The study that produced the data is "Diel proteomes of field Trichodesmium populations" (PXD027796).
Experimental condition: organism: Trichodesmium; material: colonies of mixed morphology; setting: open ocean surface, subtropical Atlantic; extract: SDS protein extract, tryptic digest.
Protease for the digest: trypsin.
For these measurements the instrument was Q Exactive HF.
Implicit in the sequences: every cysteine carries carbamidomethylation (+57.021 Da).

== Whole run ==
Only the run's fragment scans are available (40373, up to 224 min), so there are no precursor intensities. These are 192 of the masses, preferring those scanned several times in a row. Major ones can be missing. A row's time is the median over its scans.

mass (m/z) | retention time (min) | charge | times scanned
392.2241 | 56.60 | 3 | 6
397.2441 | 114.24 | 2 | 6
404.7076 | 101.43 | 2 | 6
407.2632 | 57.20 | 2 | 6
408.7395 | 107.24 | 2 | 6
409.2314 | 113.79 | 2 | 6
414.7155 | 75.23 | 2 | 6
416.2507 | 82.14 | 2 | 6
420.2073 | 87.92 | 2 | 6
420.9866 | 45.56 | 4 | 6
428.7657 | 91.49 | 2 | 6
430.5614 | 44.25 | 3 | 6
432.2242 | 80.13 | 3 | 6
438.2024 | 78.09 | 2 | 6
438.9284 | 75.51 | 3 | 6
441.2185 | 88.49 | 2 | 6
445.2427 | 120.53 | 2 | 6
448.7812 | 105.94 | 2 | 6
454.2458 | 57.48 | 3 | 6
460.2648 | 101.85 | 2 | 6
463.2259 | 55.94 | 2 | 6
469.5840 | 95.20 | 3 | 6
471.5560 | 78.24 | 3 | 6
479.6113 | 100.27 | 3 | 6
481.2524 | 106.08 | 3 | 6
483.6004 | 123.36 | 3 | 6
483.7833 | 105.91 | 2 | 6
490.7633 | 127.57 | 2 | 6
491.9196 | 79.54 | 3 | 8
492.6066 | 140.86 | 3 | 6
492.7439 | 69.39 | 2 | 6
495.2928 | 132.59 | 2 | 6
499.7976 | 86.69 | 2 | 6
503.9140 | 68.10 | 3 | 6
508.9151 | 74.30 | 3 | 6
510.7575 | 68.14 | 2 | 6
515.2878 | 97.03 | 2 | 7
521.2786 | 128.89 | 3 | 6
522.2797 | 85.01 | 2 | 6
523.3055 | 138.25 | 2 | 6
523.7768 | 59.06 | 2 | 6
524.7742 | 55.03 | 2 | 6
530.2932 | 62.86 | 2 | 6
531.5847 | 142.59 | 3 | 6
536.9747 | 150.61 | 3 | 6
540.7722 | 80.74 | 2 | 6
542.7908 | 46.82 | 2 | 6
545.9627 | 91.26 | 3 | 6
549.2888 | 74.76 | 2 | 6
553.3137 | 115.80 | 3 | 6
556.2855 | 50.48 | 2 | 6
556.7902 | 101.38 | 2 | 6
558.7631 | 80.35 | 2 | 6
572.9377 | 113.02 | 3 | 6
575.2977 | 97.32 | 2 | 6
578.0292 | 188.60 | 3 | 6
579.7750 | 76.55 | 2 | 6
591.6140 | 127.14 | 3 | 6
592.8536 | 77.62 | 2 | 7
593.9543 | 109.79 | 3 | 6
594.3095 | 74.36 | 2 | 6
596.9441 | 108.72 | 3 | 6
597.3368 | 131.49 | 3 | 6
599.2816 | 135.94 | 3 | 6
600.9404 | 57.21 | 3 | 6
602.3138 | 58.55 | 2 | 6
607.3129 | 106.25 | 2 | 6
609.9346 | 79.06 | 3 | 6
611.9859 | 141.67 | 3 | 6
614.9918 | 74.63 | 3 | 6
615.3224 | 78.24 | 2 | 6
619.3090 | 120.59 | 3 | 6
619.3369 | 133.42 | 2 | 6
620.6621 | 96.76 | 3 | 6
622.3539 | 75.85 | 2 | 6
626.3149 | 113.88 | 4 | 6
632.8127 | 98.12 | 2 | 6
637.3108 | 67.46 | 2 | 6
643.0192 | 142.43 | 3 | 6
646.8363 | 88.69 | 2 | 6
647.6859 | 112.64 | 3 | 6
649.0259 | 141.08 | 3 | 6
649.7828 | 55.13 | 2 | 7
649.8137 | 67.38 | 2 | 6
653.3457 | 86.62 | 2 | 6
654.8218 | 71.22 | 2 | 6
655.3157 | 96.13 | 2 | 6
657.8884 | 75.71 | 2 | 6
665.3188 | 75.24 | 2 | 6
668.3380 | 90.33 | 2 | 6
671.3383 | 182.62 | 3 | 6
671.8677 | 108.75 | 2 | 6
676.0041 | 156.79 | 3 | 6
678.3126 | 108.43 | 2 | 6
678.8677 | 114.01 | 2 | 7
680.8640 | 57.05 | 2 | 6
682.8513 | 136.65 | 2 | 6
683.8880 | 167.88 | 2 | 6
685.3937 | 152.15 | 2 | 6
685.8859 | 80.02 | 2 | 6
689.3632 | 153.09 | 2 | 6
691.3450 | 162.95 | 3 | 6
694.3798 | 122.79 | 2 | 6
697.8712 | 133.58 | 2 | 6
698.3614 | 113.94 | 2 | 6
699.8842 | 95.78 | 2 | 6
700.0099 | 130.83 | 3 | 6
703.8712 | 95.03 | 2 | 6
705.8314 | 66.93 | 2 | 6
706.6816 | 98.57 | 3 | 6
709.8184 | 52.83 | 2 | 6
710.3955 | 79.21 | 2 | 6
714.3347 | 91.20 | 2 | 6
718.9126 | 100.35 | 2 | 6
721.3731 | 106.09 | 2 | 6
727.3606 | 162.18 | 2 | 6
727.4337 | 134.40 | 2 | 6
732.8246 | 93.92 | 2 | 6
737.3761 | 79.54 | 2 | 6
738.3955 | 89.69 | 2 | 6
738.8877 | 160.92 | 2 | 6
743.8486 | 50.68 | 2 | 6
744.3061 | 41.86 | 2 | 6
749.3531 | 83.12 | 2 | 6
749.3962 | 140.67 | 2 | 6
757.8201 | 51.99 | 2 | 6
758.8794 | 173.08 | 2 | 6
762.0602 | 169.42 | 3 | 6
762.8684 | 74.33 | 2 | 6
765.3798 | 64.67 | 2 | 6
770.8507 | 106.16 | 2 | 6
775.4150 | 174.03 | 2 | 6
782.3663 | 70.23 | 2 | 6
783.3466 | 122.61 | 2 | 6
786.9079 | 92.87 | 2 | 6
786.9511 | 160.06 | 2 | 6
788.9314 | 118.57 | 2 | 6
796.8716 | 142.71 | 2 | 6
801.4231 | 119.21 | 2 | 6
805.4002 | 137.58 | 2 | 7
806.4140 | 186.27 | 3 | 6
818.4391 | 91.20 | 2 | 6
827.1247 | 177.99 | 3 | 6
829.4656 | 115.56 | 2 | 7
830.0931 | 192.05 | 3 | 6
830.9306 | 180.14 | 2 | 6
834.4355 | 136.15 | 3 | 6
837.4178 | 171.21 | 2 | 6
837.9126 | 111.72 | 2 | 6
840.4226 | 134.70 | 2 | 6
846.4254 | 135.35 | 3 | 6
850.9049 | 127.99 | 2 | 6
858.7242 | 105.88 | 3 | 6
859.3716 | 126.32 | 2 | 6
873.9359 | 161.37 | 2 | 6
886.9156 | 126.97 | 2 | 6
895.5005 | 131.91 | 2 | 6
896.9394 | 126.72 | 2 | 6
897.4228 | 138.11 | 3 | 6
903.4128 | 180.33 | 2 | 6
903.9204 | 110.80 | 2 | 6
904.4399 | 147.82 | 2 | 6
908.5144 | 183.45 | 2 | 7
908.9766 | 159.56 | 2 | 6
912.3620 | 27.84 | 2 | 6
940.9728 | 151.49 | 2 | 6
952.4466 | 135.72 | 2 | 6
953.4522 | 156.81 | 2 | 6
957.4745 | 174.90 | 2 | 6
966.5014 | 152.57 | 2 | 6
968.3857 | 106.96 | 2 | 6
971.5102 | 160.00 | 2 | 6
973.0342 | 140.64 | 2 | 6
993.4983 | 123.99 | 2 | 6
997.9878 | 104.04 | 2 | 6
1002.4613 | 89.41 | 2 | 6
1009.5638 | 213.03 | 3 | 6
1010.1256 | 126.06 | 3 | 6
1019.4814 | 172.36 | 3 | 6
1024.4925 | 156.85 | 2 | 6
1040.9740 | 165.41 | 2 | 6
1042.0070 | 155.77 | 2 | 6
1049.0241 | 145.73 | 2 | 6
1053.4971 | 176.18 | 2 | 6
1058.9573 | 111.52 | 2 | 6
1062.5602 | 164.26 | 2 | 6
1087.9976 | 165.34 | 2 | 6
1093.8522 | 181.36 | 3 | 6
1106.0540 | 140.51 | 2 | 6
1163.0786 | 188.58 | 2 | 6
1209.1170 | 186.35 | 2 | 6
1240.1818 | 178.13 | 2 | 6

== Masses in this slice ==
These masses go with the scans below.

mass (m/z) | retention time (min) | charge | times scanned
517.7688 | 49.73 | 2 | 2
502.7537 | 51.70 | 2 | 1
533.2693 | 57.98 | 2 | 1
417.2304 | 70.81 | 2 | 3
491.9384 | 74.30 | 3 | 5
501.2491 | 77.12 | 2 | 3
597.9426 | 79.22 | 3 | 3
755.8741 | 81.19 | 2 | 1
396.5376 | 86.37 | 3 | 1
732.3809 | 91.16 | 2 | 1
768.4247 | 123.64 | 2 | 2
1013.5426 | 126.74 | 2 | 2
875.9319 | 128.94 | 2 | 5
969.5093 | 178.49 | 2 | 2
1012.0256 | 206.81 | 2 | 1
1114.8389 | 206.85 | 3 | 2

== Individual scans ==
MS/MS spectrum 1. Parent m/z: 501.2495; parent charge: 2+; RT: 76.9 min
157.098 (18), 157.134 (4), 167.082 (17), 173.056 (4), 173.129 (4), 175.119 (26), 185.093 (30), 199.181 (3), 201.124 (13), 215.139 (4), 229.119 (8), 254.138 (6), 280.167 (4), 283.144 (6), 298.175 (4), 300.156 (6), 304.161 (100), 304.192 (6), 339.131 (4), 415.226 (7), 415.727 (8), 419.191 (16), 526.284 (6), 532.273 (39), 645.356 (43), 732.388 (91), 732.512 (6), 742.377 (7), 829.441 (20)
Likeliest peptide: GDPSILDER
Confidence in the match: 0.99
Other candidates: -
Explained peaks: 157.10 = internal PS-CO, 167.08 = internal PS-H2O, 173.06 = b2, 173.13 = internal SI-CO, 175.12 = y1, 185.09 = internal PS, 201.12 = internal SI, 229.12 = internal LD, 280.17 = internal PSI-H2O, 298.18 = internal PSI, 304.16 = y2, 339.13 = b4-H2O, 415.23 = y7++, 419.19 = y3, 526.28 = internal PSILD, 532.27 = y4, 645.36 = y5, 732.39 = y6, 829.44 = y7

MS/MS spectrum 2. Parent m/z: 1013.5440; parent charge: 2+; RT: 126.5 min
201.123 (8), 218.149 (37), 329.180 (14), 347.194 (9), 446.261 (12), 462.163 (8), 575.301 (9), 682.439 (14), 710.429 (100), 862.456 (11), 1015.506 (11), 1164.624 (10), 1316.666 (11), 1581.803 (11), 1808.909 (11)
Likeliest peptide: RQLQAIPELDSTVEVEAK
Confidence in the match: 0.90
Other candidates: -
Explained peaks: 201.12 = y2-NH3, 218.15 = y2, 329.18 = y3-H2O, 347.19 = y3, 446.26 = y4, 575.30 = y5, 710.43 = b6, 862.46 = y8, 1164.62 = b10, 1316.67 = y12, 1808.91 = b16

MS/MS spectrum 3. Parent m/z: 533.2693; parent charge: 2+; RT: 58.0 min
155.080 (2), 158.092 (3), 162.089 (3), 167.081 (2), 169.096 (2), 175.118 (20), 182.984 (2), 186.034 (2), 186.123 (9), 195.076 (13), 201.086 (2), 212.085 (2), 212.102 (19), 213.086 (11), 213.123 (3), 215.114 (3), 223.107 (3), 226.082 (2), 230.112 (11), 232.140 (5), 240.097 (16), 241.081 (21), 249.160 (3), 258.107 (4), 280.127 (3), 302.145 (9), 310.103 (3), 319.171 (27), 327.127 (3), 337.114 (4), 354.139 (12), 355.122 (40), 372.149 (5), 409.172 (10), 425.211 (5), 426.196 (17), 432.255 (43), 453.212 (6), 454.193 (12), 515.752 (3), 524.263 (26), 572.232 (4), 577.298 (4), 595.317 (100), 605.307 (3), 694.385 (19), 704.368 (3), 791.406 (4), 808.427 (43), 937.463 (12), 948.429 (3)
Likeliest peptide: QENVYLSGR
Confidence in the match: 0.99
Other candidates: -
Explained peaks: 158.09 = y1-NH3, 175.12 = y1, 215.11 = y2-NH3, 230.11 = a2, 232.14 = y2, 240.10 = b2-H2O, 241.08 = b2-NH3, 258.11 = b2, 302.15 = y3-NH3, 319.17 = y3, 354.14 = b3-H2O, 355.12 = b3-NH3, 372.15 = b3, 432.26 = y4, 453.21 = b4-H2O, 454.19 = b4-NH3, 524.26 = precursor-H2O++, 595.32 = y5, 694.39 = y6, 791.41 = y7-NH3, 808.43 = y7, 937.46 = y8

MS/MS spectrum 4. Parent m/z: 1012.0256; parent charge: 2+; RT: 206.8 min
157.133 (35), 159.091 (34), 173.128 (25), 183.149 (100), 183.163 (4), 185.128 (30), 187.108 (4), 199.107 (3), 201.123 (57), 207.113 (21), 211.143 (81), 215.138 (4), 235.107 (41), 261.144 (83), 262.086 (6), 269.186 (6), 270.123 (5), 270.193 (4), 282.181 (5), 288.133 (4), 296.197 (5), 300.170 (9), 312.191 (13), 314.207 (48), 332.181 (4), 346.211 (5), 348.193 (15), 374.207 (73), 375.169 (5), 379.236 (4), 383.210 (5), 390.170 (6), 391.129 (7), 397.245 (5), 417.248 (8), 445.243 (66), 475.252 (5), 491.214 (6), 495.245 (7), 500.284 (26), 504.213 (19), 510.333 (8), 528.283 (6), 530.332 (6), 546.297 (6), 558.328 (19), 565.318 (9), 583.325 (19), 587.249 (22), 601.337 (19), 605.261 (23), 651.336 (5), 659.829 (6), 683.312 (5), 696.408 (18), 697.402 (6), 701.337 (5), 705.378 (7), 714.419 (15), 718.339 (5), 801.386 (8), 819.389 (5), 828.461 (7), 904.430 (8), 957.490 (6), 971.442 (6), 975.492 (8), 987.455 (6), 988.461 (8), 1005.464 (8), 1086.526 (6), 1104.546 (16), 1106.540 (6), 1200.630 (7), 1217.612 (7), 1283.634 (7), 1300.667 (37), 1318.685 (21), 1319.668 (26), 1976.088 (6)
Likeliest peptide: SLIWTLNM(+15.99)ELTPIYAIE
Confidence in the match: 0.99
Other candidates: -
Explained peaks: 159.09 = immonium W, 173.13 = a2, 201.12 = b2, 261.14 = y2, 296.20 = b3-H2O, 312.19 = internal LTP, 314.21 = b3, 332.18 = y3, 348.19 = internal IYA, 374.21 = internal PIY, 375.17 = internal LNM(+15.99), 390.17 = internal M(+15.99)EL, 391.13 = internal NM(+15.99)E, 445.24 = internal PIYA, 475.25 = internal TPIY, 491.21 = internal M(+15.99)ELT, 495.25 = y4, 500.28 = b4, 504.21 = internal LNM(+15.99)E, 558.33 = internal PIYAI, 583.33 = b5-H2O, 601.34 = b5, 696.41 = b6-H2O, 705.38 = y6, 714.42 = b6, 828.46 = b7, 957.49 = b8-H2O, 975.49 = b8, 1086.53 = b9-H2O, 1104.55 = b9, 1217.61 = b10, 1300.67 = b11-H2O, 1318.69 = b11

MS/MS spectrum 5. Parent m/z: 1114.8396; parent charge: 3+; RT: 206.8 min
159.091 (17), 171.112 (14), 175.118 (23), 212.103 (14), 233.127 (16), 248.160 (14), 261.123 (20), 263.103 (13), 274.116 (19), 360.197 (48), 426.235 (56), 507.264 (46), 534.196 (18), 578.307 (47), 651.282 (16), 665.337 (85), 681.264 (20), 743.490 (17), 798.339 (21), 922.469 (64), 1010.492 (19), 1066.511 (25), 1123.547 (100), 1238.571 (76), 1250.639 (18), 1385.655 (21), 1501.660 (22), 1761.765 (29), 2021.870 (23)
Likeliest peptide: VSWYDFVPTLNPYMEDFDGGSGSLSAFGQR
Confidence in the match: 0.90
Other candidates: -
Explained peaks: 159.09 = immonium W, 175.12 = y1, 212.10 = internal NP, 233.13 = internal PY-CO, 261.12 = internal PY, 263.10 = internal DF, 274.12 = internal SW, 360.20 = y3, 426.24 = internal PTLN, 507.26 = y4, 578.31 = y5, 651.28 = b5, 665.34 = y6, 798.34 = b6, 922.47 = y9, 1066.51 = y11, 1123.55 = y12, 1238.57 = y13, 1385.66 = y14

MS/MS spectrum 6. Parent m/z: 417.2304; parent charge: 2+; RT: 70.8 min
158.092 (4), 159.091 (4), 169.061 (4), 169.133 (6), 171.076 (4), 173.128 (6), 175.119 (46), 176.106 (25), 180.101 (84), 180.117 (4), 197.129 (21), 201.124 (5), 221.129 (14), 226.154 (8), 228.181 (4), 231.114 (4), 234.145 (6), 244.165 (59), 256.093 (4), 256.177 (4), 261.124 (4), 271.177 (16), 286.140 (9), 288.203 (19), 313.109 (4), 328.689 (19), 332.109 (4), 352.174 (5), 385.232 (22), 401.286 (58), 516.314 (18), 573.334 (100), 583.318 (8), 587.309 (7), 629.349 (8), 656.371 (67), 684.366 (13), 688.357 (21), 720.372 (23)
Likeliest peptide: IM(+15.99)GDILR
Confidence in the match: 0.98
Other candidates: -
Explained peaks: 158.09 = y1-NH3, 175.12 = y1, 197.13 = b2-CH4SO, 261.12 = b2, 271.18 = y2-NH3, 286.14 = internal GDI, 288.20 = y2, 352.17 = y6-NH3++, 385.23 = precursor-CH4SO++, 401.29 = y3, 516.31 = y4, 573.33 = y5, 656.37 = y6-CH4SO, 720.37 = y6

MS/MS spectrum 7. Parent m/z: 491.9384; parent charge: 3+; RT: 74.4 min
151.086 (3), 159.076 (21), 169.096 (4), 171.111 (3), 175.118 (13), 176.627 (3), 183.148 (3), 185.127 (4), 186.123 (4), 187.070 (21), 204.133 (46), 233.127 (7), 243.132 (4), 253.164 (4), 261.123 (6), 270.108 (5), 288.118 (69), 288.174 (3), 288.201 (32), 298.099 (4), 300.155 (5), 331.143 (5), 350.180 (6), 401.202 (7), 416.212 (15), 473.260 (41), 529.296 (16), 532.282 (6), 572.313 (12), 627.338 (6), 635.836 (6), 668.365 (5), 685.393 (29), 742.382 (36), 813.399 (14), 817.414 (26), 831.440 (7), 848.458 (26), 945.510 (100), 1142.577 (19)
Likeliest peptide: KTGQ(+0.98)LPYLRPDGK
Confidence in the match: 0.90
Other candidates: -
Explained peaks: 159.08 = internal TG, 186.12 = y2-H2O, 187.07 = internal GQ(+0.98), 204.13 = y2, 233.13 = internal PY-CO, 243.13 = internal Q(+0.98)L, 261.12 = internal PY, 270.11 = internal PDG, 288.12 = internal TGQ(+0.98), 300.16 = internal GQ(+0.98)L, 401.20 = internal TGQ(+0.98)L, 416.21 = b4, 473.26 = y8++, 529.30 = b5, 572.31 = y5, 635.84 = b11++, 668.37 = y6-NH3, 685.39 = y6, 742.38 = internal PYLRPD, 848.46 = y7, 945.51 = y8

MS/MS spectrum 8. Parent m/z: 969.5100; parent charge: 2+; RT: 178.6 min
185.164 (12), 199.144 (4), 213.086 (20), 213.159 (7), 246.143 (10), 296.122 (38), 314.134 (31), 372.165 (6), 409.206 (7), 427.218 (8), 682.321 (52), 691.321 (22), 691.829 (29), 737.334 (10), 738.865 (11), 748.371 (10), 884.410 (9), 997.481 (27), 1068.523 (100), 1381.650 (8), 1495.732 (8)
Likeliest peptide: AYHLDHFLAPDTLVVLN
Confidence in the match: 0.90
Other candidates: -
Explained peaks: 185.16 = internal LV-CO, 199.14 = internal VV, 213.09 = internal PD, 213.16 = internal LV, 246.14 = y2, 296.12 = internal PDT-H2O, 314.13 = internal PDT, 372.17 = b3, 427.22 = internal PDTL, 682.32 = b12-H2O++, 691.32 = b12++, 737.33 = b6, 738.87 = b13-H2O++, 884.41 = b7, 997.48 = b8, 1068.52 = b9, 1381.65 = b12

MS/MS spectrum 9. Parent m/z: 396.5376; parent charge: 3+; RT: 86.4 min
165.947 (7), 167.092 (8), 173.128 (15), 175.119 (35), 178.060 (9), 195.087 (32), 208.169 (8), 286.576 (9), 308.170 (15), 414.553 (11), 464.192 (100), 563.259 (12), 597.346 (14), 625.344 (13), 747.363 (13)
Likeliest peptide: IGHLGFVCER
Confidence in the match: 0.90
Other candidates: -
Explained peaks: 167.09 = internal GH-CO, 175.12 = y1, 195.09 = internal GH, 308.17 = b3, 464.19 = y3, 563.26 = y4, 597.35 = a6, 625.34 = b6

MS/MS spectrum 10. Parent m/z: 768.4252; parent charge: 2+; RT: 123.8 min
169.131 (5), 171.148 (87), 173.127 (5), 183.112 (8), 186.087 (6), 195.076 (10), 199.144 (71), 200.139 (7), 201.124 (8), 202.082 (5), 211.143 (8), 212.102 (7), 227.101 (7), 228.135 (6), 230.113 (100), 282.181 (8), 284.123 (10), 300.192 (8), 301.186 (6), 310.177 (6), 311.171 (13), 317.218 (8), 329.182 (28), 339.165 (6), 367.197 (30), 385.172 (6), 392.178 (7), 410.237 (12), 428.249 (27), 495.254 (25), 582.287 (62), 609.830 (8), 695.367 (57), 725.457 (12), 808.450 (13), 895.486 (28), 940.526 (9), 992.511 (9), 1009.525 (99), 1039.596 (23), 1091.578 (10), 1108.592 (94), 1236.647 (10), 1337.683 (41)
Likeliest peptide: VVTQVNSLLSQGYK
Confidence in the match: 0.99
Other candidates: -
Explained peaks: 171.15 = a2, 173.13 = internal VT-CO, 183.11 = internal VT-H2O, 186.09 = internal QG, 199.14 = b2, 200.14 = internal QV-CO, 201.12 = internal VT, 202.08 = internal NS, 212.10 = internal TQ-H2O, 228.14 = internal QV, 230.11 = internal TQ, 282.18 = b3-H2O, 300.19 = b3, 310.18 = y2, 311.17 = internal VTQ-H2O, 329.18 = internal VTQ, 367.20 = y3, 410.24 = b4-H2O, 428.25 = b4, 495.25 = y4, 582.29 = y5, 609.83 = y11-H2O++, 695.37 = y6, 808.45 = y7, 895.49 = y8, 992.51 = y9-NH3, 1009.53 = y9, 1091.58 = y10-NH3, 1108.59 = y10, 1236.65 = y11, 1337.68 = y12

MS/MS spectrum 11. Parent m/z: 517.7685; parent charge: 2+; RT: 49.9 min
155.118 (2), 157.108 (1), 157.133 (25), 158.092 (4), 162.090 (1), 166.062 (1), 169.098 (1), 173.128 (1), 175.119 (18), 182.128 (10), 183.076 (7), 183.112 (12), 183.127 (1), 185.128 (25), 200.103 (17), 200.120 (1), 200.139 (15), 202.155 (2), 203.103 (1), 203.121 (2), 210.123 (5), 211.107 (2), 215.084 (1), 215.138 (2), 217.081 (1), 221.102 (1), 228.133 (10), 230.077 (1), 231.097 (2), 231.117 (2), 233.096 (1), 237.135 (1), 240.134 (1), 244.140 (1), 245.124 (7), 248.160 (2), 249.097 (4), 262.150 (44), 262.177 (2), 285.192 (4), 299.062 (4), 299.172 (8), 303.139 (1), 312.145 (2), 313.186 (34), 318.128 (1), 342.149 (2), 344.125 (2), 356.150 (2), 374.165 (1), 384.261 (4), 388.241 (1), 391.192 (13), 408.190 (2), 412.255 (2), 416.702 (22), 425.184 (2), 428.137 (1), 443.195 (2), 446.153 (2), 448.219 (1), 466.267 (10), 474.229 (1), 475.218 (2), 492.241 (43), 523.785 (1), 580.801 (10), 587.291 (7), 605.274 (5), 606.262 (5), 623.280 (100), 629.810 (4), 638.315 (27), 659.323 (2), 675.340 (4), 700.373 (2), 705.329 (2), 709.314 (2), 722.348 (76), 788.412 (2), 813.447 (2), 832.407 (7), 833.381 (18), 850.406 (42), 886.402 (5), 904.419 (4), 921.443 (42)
Likeliest peptide: IAQVMTESR
Confidence in the match: 0.99
Other candidates: -
Explained peaks: 157.11 = y1-H2O, 157.13 = a2, 158.09 = y1-NH3, 175.12 = y1, 185.13 = b2, 200.10 = internal AQ, 200.14 = internal QV-CO, 203.10 = internal TE-CO, 203.12 = internal VM-CO, 215.08 = internal MT-H2O, 217.08 = internal ES, 228.13 = internal QV, 231.10 = internal TE, 231.12 = internal VM, 233.10 = internal MT, 244.14 = y2-H2O, 245.12 = y2-NH3, 262.15 = y2, 285.19 = a3, 299.17 = internal AQV, 303.14 = y5-H2O++, 312.15 = y5++, 313.19 = b3, 318.13 = internal TES, 374.17 = y3-NH3, 384.26 = a4, 391.19 = y3, 412.26 = b4, 416.70 = y7-H2O++, 474.23 = y4-H2O, 475.22 = y4-NH3, 492.24 = y4, 605.27 = y5-H2O, 623.28 = y5, 705.33 = y6-NH3, 722.35 = y6, 833.38 = y7-NH3, 850.41 = y7, 904.42 = y8-NH3, 921.44 = y8

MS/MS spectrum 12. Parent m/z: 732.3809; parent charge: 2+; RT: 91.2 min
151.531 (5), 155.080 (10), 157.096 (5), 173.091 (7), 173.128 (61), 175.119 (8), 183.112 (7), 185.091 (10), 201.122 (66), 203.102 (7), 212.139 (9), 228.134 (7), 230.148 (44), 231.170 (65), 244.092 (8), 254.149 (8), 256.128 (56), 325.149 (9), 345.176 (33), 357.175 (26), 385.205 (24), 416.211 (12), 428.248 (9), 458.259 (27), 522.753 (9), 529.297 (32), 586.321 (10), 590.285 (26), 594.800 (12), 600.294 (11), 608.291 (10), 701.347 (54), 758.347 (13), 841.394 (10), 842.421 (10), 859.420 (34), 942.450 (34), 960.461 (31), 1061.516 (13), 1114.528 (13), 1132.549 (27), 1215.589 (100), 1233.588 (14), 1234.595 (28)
Likeliest peptide: TKDIAGDGTTTATVL
Confidence in the match: 0.99
Other candidates: -
Explained peaks: 155.08 = internal TA-H2O, 173.09 = internal TA, 173.13 = internal TV-CO, 183.11 = internal TV-H2O, 185.09 = internal TT-H2O, 201.12 = internal TV, 203.10 = internal TT, 212.14 = b2-H2O, 230.15 = b2, 231.17 = y2, 244.09 = internal AGD, 345.18 = b3, 357.18 = internal DIAG, 428.25 = internal KDIA, 458.26 = b4, 522.75 = b11-NH3++, 529.30 = b5, 586.32 = b6, 608.29 = b13-H2O++, 701.35 = b7, 841.39 = b9-H2O, 859.42 = b9, 942.45 = b10-H2O, 960.46 = b10, 1061.52 = b11, 1114.53 = b12-H2O, 1132.55 = b12, 1215.59 = b13-H2O, 1233.59 = b13, 1234.60 = y13

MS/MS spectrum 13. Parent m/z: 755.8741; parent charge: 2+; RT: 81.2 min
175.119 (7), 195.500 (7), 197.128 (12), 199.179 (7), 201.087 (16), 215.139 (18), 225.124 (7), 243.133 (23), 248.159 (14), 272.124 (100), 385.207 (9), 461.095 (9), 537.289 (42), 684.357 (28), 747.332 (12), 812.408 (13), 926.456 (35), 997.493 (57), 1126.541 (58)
Likeliest peptide: AAELEANQFSTTTK
Confidence in the match: 0.99
Other candidates: -
Explained peaks: 201.09 = internal AE, 215.14 = internal EL-CO, 225.12 = internal EL-H2O, 243.13 = internal EL, 248.16 = y2, 272.12 = b3, 385.21 = b4, 537.29 = y5, 684.36 = y6, 812.41 = y7, 926.46 = y8, 997.49 = y9, 1126.54 = y10

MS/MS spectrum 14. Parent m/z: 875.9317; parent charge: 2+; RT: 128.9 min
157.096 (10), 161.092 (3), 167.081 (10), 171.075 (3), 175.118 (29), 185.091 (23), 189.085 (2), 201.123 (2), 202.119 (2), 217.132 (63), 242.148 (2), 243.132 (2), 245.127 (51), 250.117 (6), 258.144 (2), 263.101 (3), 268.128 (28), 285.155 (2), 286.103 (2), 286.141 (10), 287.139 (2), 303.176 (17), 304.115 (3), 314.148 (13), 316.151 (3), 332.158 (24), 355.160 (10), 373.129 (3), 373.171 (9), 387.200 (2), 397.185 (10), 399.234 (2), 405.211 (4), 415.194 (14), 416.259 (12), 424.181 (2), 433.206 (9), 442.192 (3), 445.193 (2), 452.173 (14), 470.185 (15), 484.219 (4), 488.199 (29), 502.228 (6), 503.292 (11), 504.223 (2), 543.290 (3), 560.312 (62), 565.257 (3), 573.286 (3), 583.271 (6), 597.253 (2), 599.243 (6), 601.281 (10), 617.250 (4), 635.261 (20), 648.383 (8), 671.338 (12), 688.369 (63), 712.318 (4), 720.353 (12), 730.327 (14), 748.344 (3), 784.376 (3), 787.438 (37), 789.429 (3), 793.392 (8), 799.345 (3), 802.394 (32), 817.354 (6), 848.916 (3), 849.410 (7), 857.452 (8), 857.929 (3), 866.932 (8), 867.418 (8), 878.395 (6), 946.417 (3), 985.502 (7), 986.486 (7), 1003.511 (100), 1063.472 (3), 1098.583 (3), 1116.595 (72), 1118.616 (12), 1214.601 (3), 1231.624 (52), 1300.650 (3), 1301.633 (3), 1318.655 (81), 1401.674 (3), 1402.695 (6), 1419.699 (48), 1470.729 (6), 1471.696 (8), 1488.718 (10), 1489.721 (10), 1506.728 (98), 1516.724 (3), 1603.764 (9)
Likeliest peptide: FPSTSDLESVQGSIQR
Confidence in the match: 0.99
Other candidates: -
Explained peaks: 157.10 = internal PS-CO, 161.09 = internal ST-CO, 167.08 = internal PS-H2O, 171.08 = internal ST-H2O, 175.12 = y1, 185.09 = internal PS, 189.09 = internal ST, 201.12 = internal SI, 217.13 = a2, 242.15 = internal IQ, 243.13 = internal LE, 245.13 = b2, 258.14 = internal GSI, 285.16 = internal VQG, 286.10 = internal TSD-H2O, 303.18 = y2, 304.12 = internal TSD, 314.15 = b3-H2O, 316.15 = internal SDL, 332.16 = b3, 373.17 = internal PSTS, 399.23 = y3-NH3, 405.21 = a4, 415.19 = b4-H2O, 416.26 = y3, 433.21 = b4, 445.19 = internal SDLE, 488.20 = internal PSTSD, 502.23 = b5-H2O, 503.29 = y4, 543.29 = y5-NH3, 560.31 = y5, 601.28 = internal PSTSDL, 617.25 = b6-H2O, 635.26 = b6, 671.34 = y6-NH3, 688.37 = y6, 720.35 = a7, 748.34 = b7, 787.44 = y7, 793.39 = y15-H2O++, 802.39 = y15++, 866.93 = precursor-H2O++, 867.42 = precursor-NH3++, 946.42 = b9-H2O, 985.50 = y9-H2O, 986.49 = y9-NH3, 1003.51 = y9, 1098.58 = y10-H2O, 1116.60 = y10, 1214.60 = y11-NH3, 1231.62 = y11, 1300.65 = y12-H2O, 1301.63 = y12-NH3, 1318.66 = y12, 1419.70 = y13, 1488.72 = y14-H2O, 1489.72 = y14-H2O isotope, 1506.73 = y14

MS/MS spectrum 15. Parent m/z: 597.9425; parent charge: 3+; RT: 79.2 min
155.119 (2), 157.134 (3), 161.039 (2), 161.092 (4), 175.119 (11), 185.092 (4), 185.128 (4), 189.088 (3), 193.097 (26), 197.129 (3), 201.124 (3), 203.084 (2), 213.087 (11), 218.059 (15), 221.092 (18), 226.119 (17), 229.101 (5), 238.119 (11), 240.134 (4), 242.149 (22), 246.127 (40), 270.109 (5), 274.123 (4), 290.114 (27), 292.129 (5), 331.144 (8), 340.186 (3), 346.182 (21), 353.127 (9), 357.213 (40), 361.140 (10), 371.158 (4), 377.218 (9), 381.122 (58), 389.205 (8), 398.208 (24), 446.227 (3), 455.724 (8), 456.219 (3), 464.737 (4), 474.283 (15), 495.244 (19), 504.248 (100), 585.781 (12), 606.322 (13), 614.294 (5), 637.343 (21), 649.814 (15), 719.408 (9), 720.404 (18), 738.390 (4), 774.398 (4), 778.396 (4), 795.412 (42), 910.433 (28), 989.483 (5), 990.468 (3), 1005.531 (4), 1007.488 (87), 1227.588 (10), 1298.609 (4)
Likeliest peptide: YGCIAGYPDGTYKGNR
Confidence in the match: 0.99
Other candidates: -
Explained peaks: 157.13 = internal IA-CO, 175.12 = y1, 185.09 = internal PD-CO, 185.13 = internal IA, 193.10 = a2, 203.08 = b2-H2O, 213.09 = internal PD, 218.06 = internal GC, 221.09 = b2, 242.15 = internal IAG, 246.13 = internal CI-CO, 270.11 = internal PDG, 274.12 = internal CI, 292.13 = internal AGY, 331.14 = internal GCI, 346.18 = y3, 353.13 = a3, 371.16 = internal PDGT, 381.12 = b3, 389.21 = y7-H2O++, 398.21 = y7++, 455.72 = y8++, 474.28 = y4, 495.24 = y9-H2O++, 504.25 = y9++, 585.78 = y10++, 614.29 = y11++, 637.34 = y5, 649.81 = y12++, 738.39 = y6, 778.40 = y7-NH3, 795.41 = y7, 910.43 = y8, 989.48 = y9-H2O, 990.47 = y9-NH3, 1007.49 = y9, 1227.59 = y11, 1298.61 = y12

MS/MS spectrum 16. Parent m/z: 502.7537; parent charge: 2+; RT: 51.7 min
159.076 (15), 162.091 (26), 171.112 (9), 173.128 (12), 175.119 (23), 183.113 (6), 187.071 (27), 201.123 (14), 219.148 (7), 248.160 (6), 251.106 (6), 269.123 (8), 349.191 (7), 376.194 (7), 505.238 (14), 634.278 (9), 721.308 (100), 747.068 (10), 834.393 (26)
Likeliest peptide: GLISEESNR
Confidence in the match: 0.99
Other candidates: -
Explained peaks: 171.11 = b2, 173.13 = internal IS-CO, 175.12 = y1, 183.11 = internal IS-H2O, 201.12 = internal IS, 376.19 = y3, 505.24 = y4, 634.28 = y5, 721.31 = y6, 834.39 = y7

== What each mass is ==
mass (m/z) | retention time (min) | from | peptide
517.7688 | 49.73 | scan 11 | IAQVMTESR
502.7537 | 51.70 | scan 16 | GLISEESNR
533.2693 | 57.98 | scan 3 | QENVYLSGR
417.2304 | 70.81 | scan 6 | IM(+15.99)GDILR
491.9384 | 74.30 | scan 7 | KTGQ(+0.98)LPYLRPDGK
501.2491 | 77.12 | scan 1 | GDPSILDER
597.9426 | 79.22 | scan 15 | YGCIAGYPDGTYKGNR
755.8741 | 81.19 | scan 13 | AAELEANQFSTTTK
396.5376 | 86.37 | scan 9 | IGHLGFVCER
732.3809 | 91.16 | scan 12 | TKDIAGDGTTTATVL
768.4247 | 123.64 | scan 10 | VVTQVNSLLSQGYK
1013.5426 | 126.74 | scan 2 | RQLQAIPELDSTVEVEAK
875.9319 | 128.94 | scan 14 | FPSTSDLESVQGSIQR
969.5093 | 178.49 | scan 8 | AYHLDHFLAPDTLVVLN
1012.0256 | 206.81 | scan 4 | SLIWTLNM(+15.99)ELTPIYAIE
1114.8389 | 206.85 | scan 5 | VSWYDFVPTLNPYMEDFDGGSGSLSAFGQR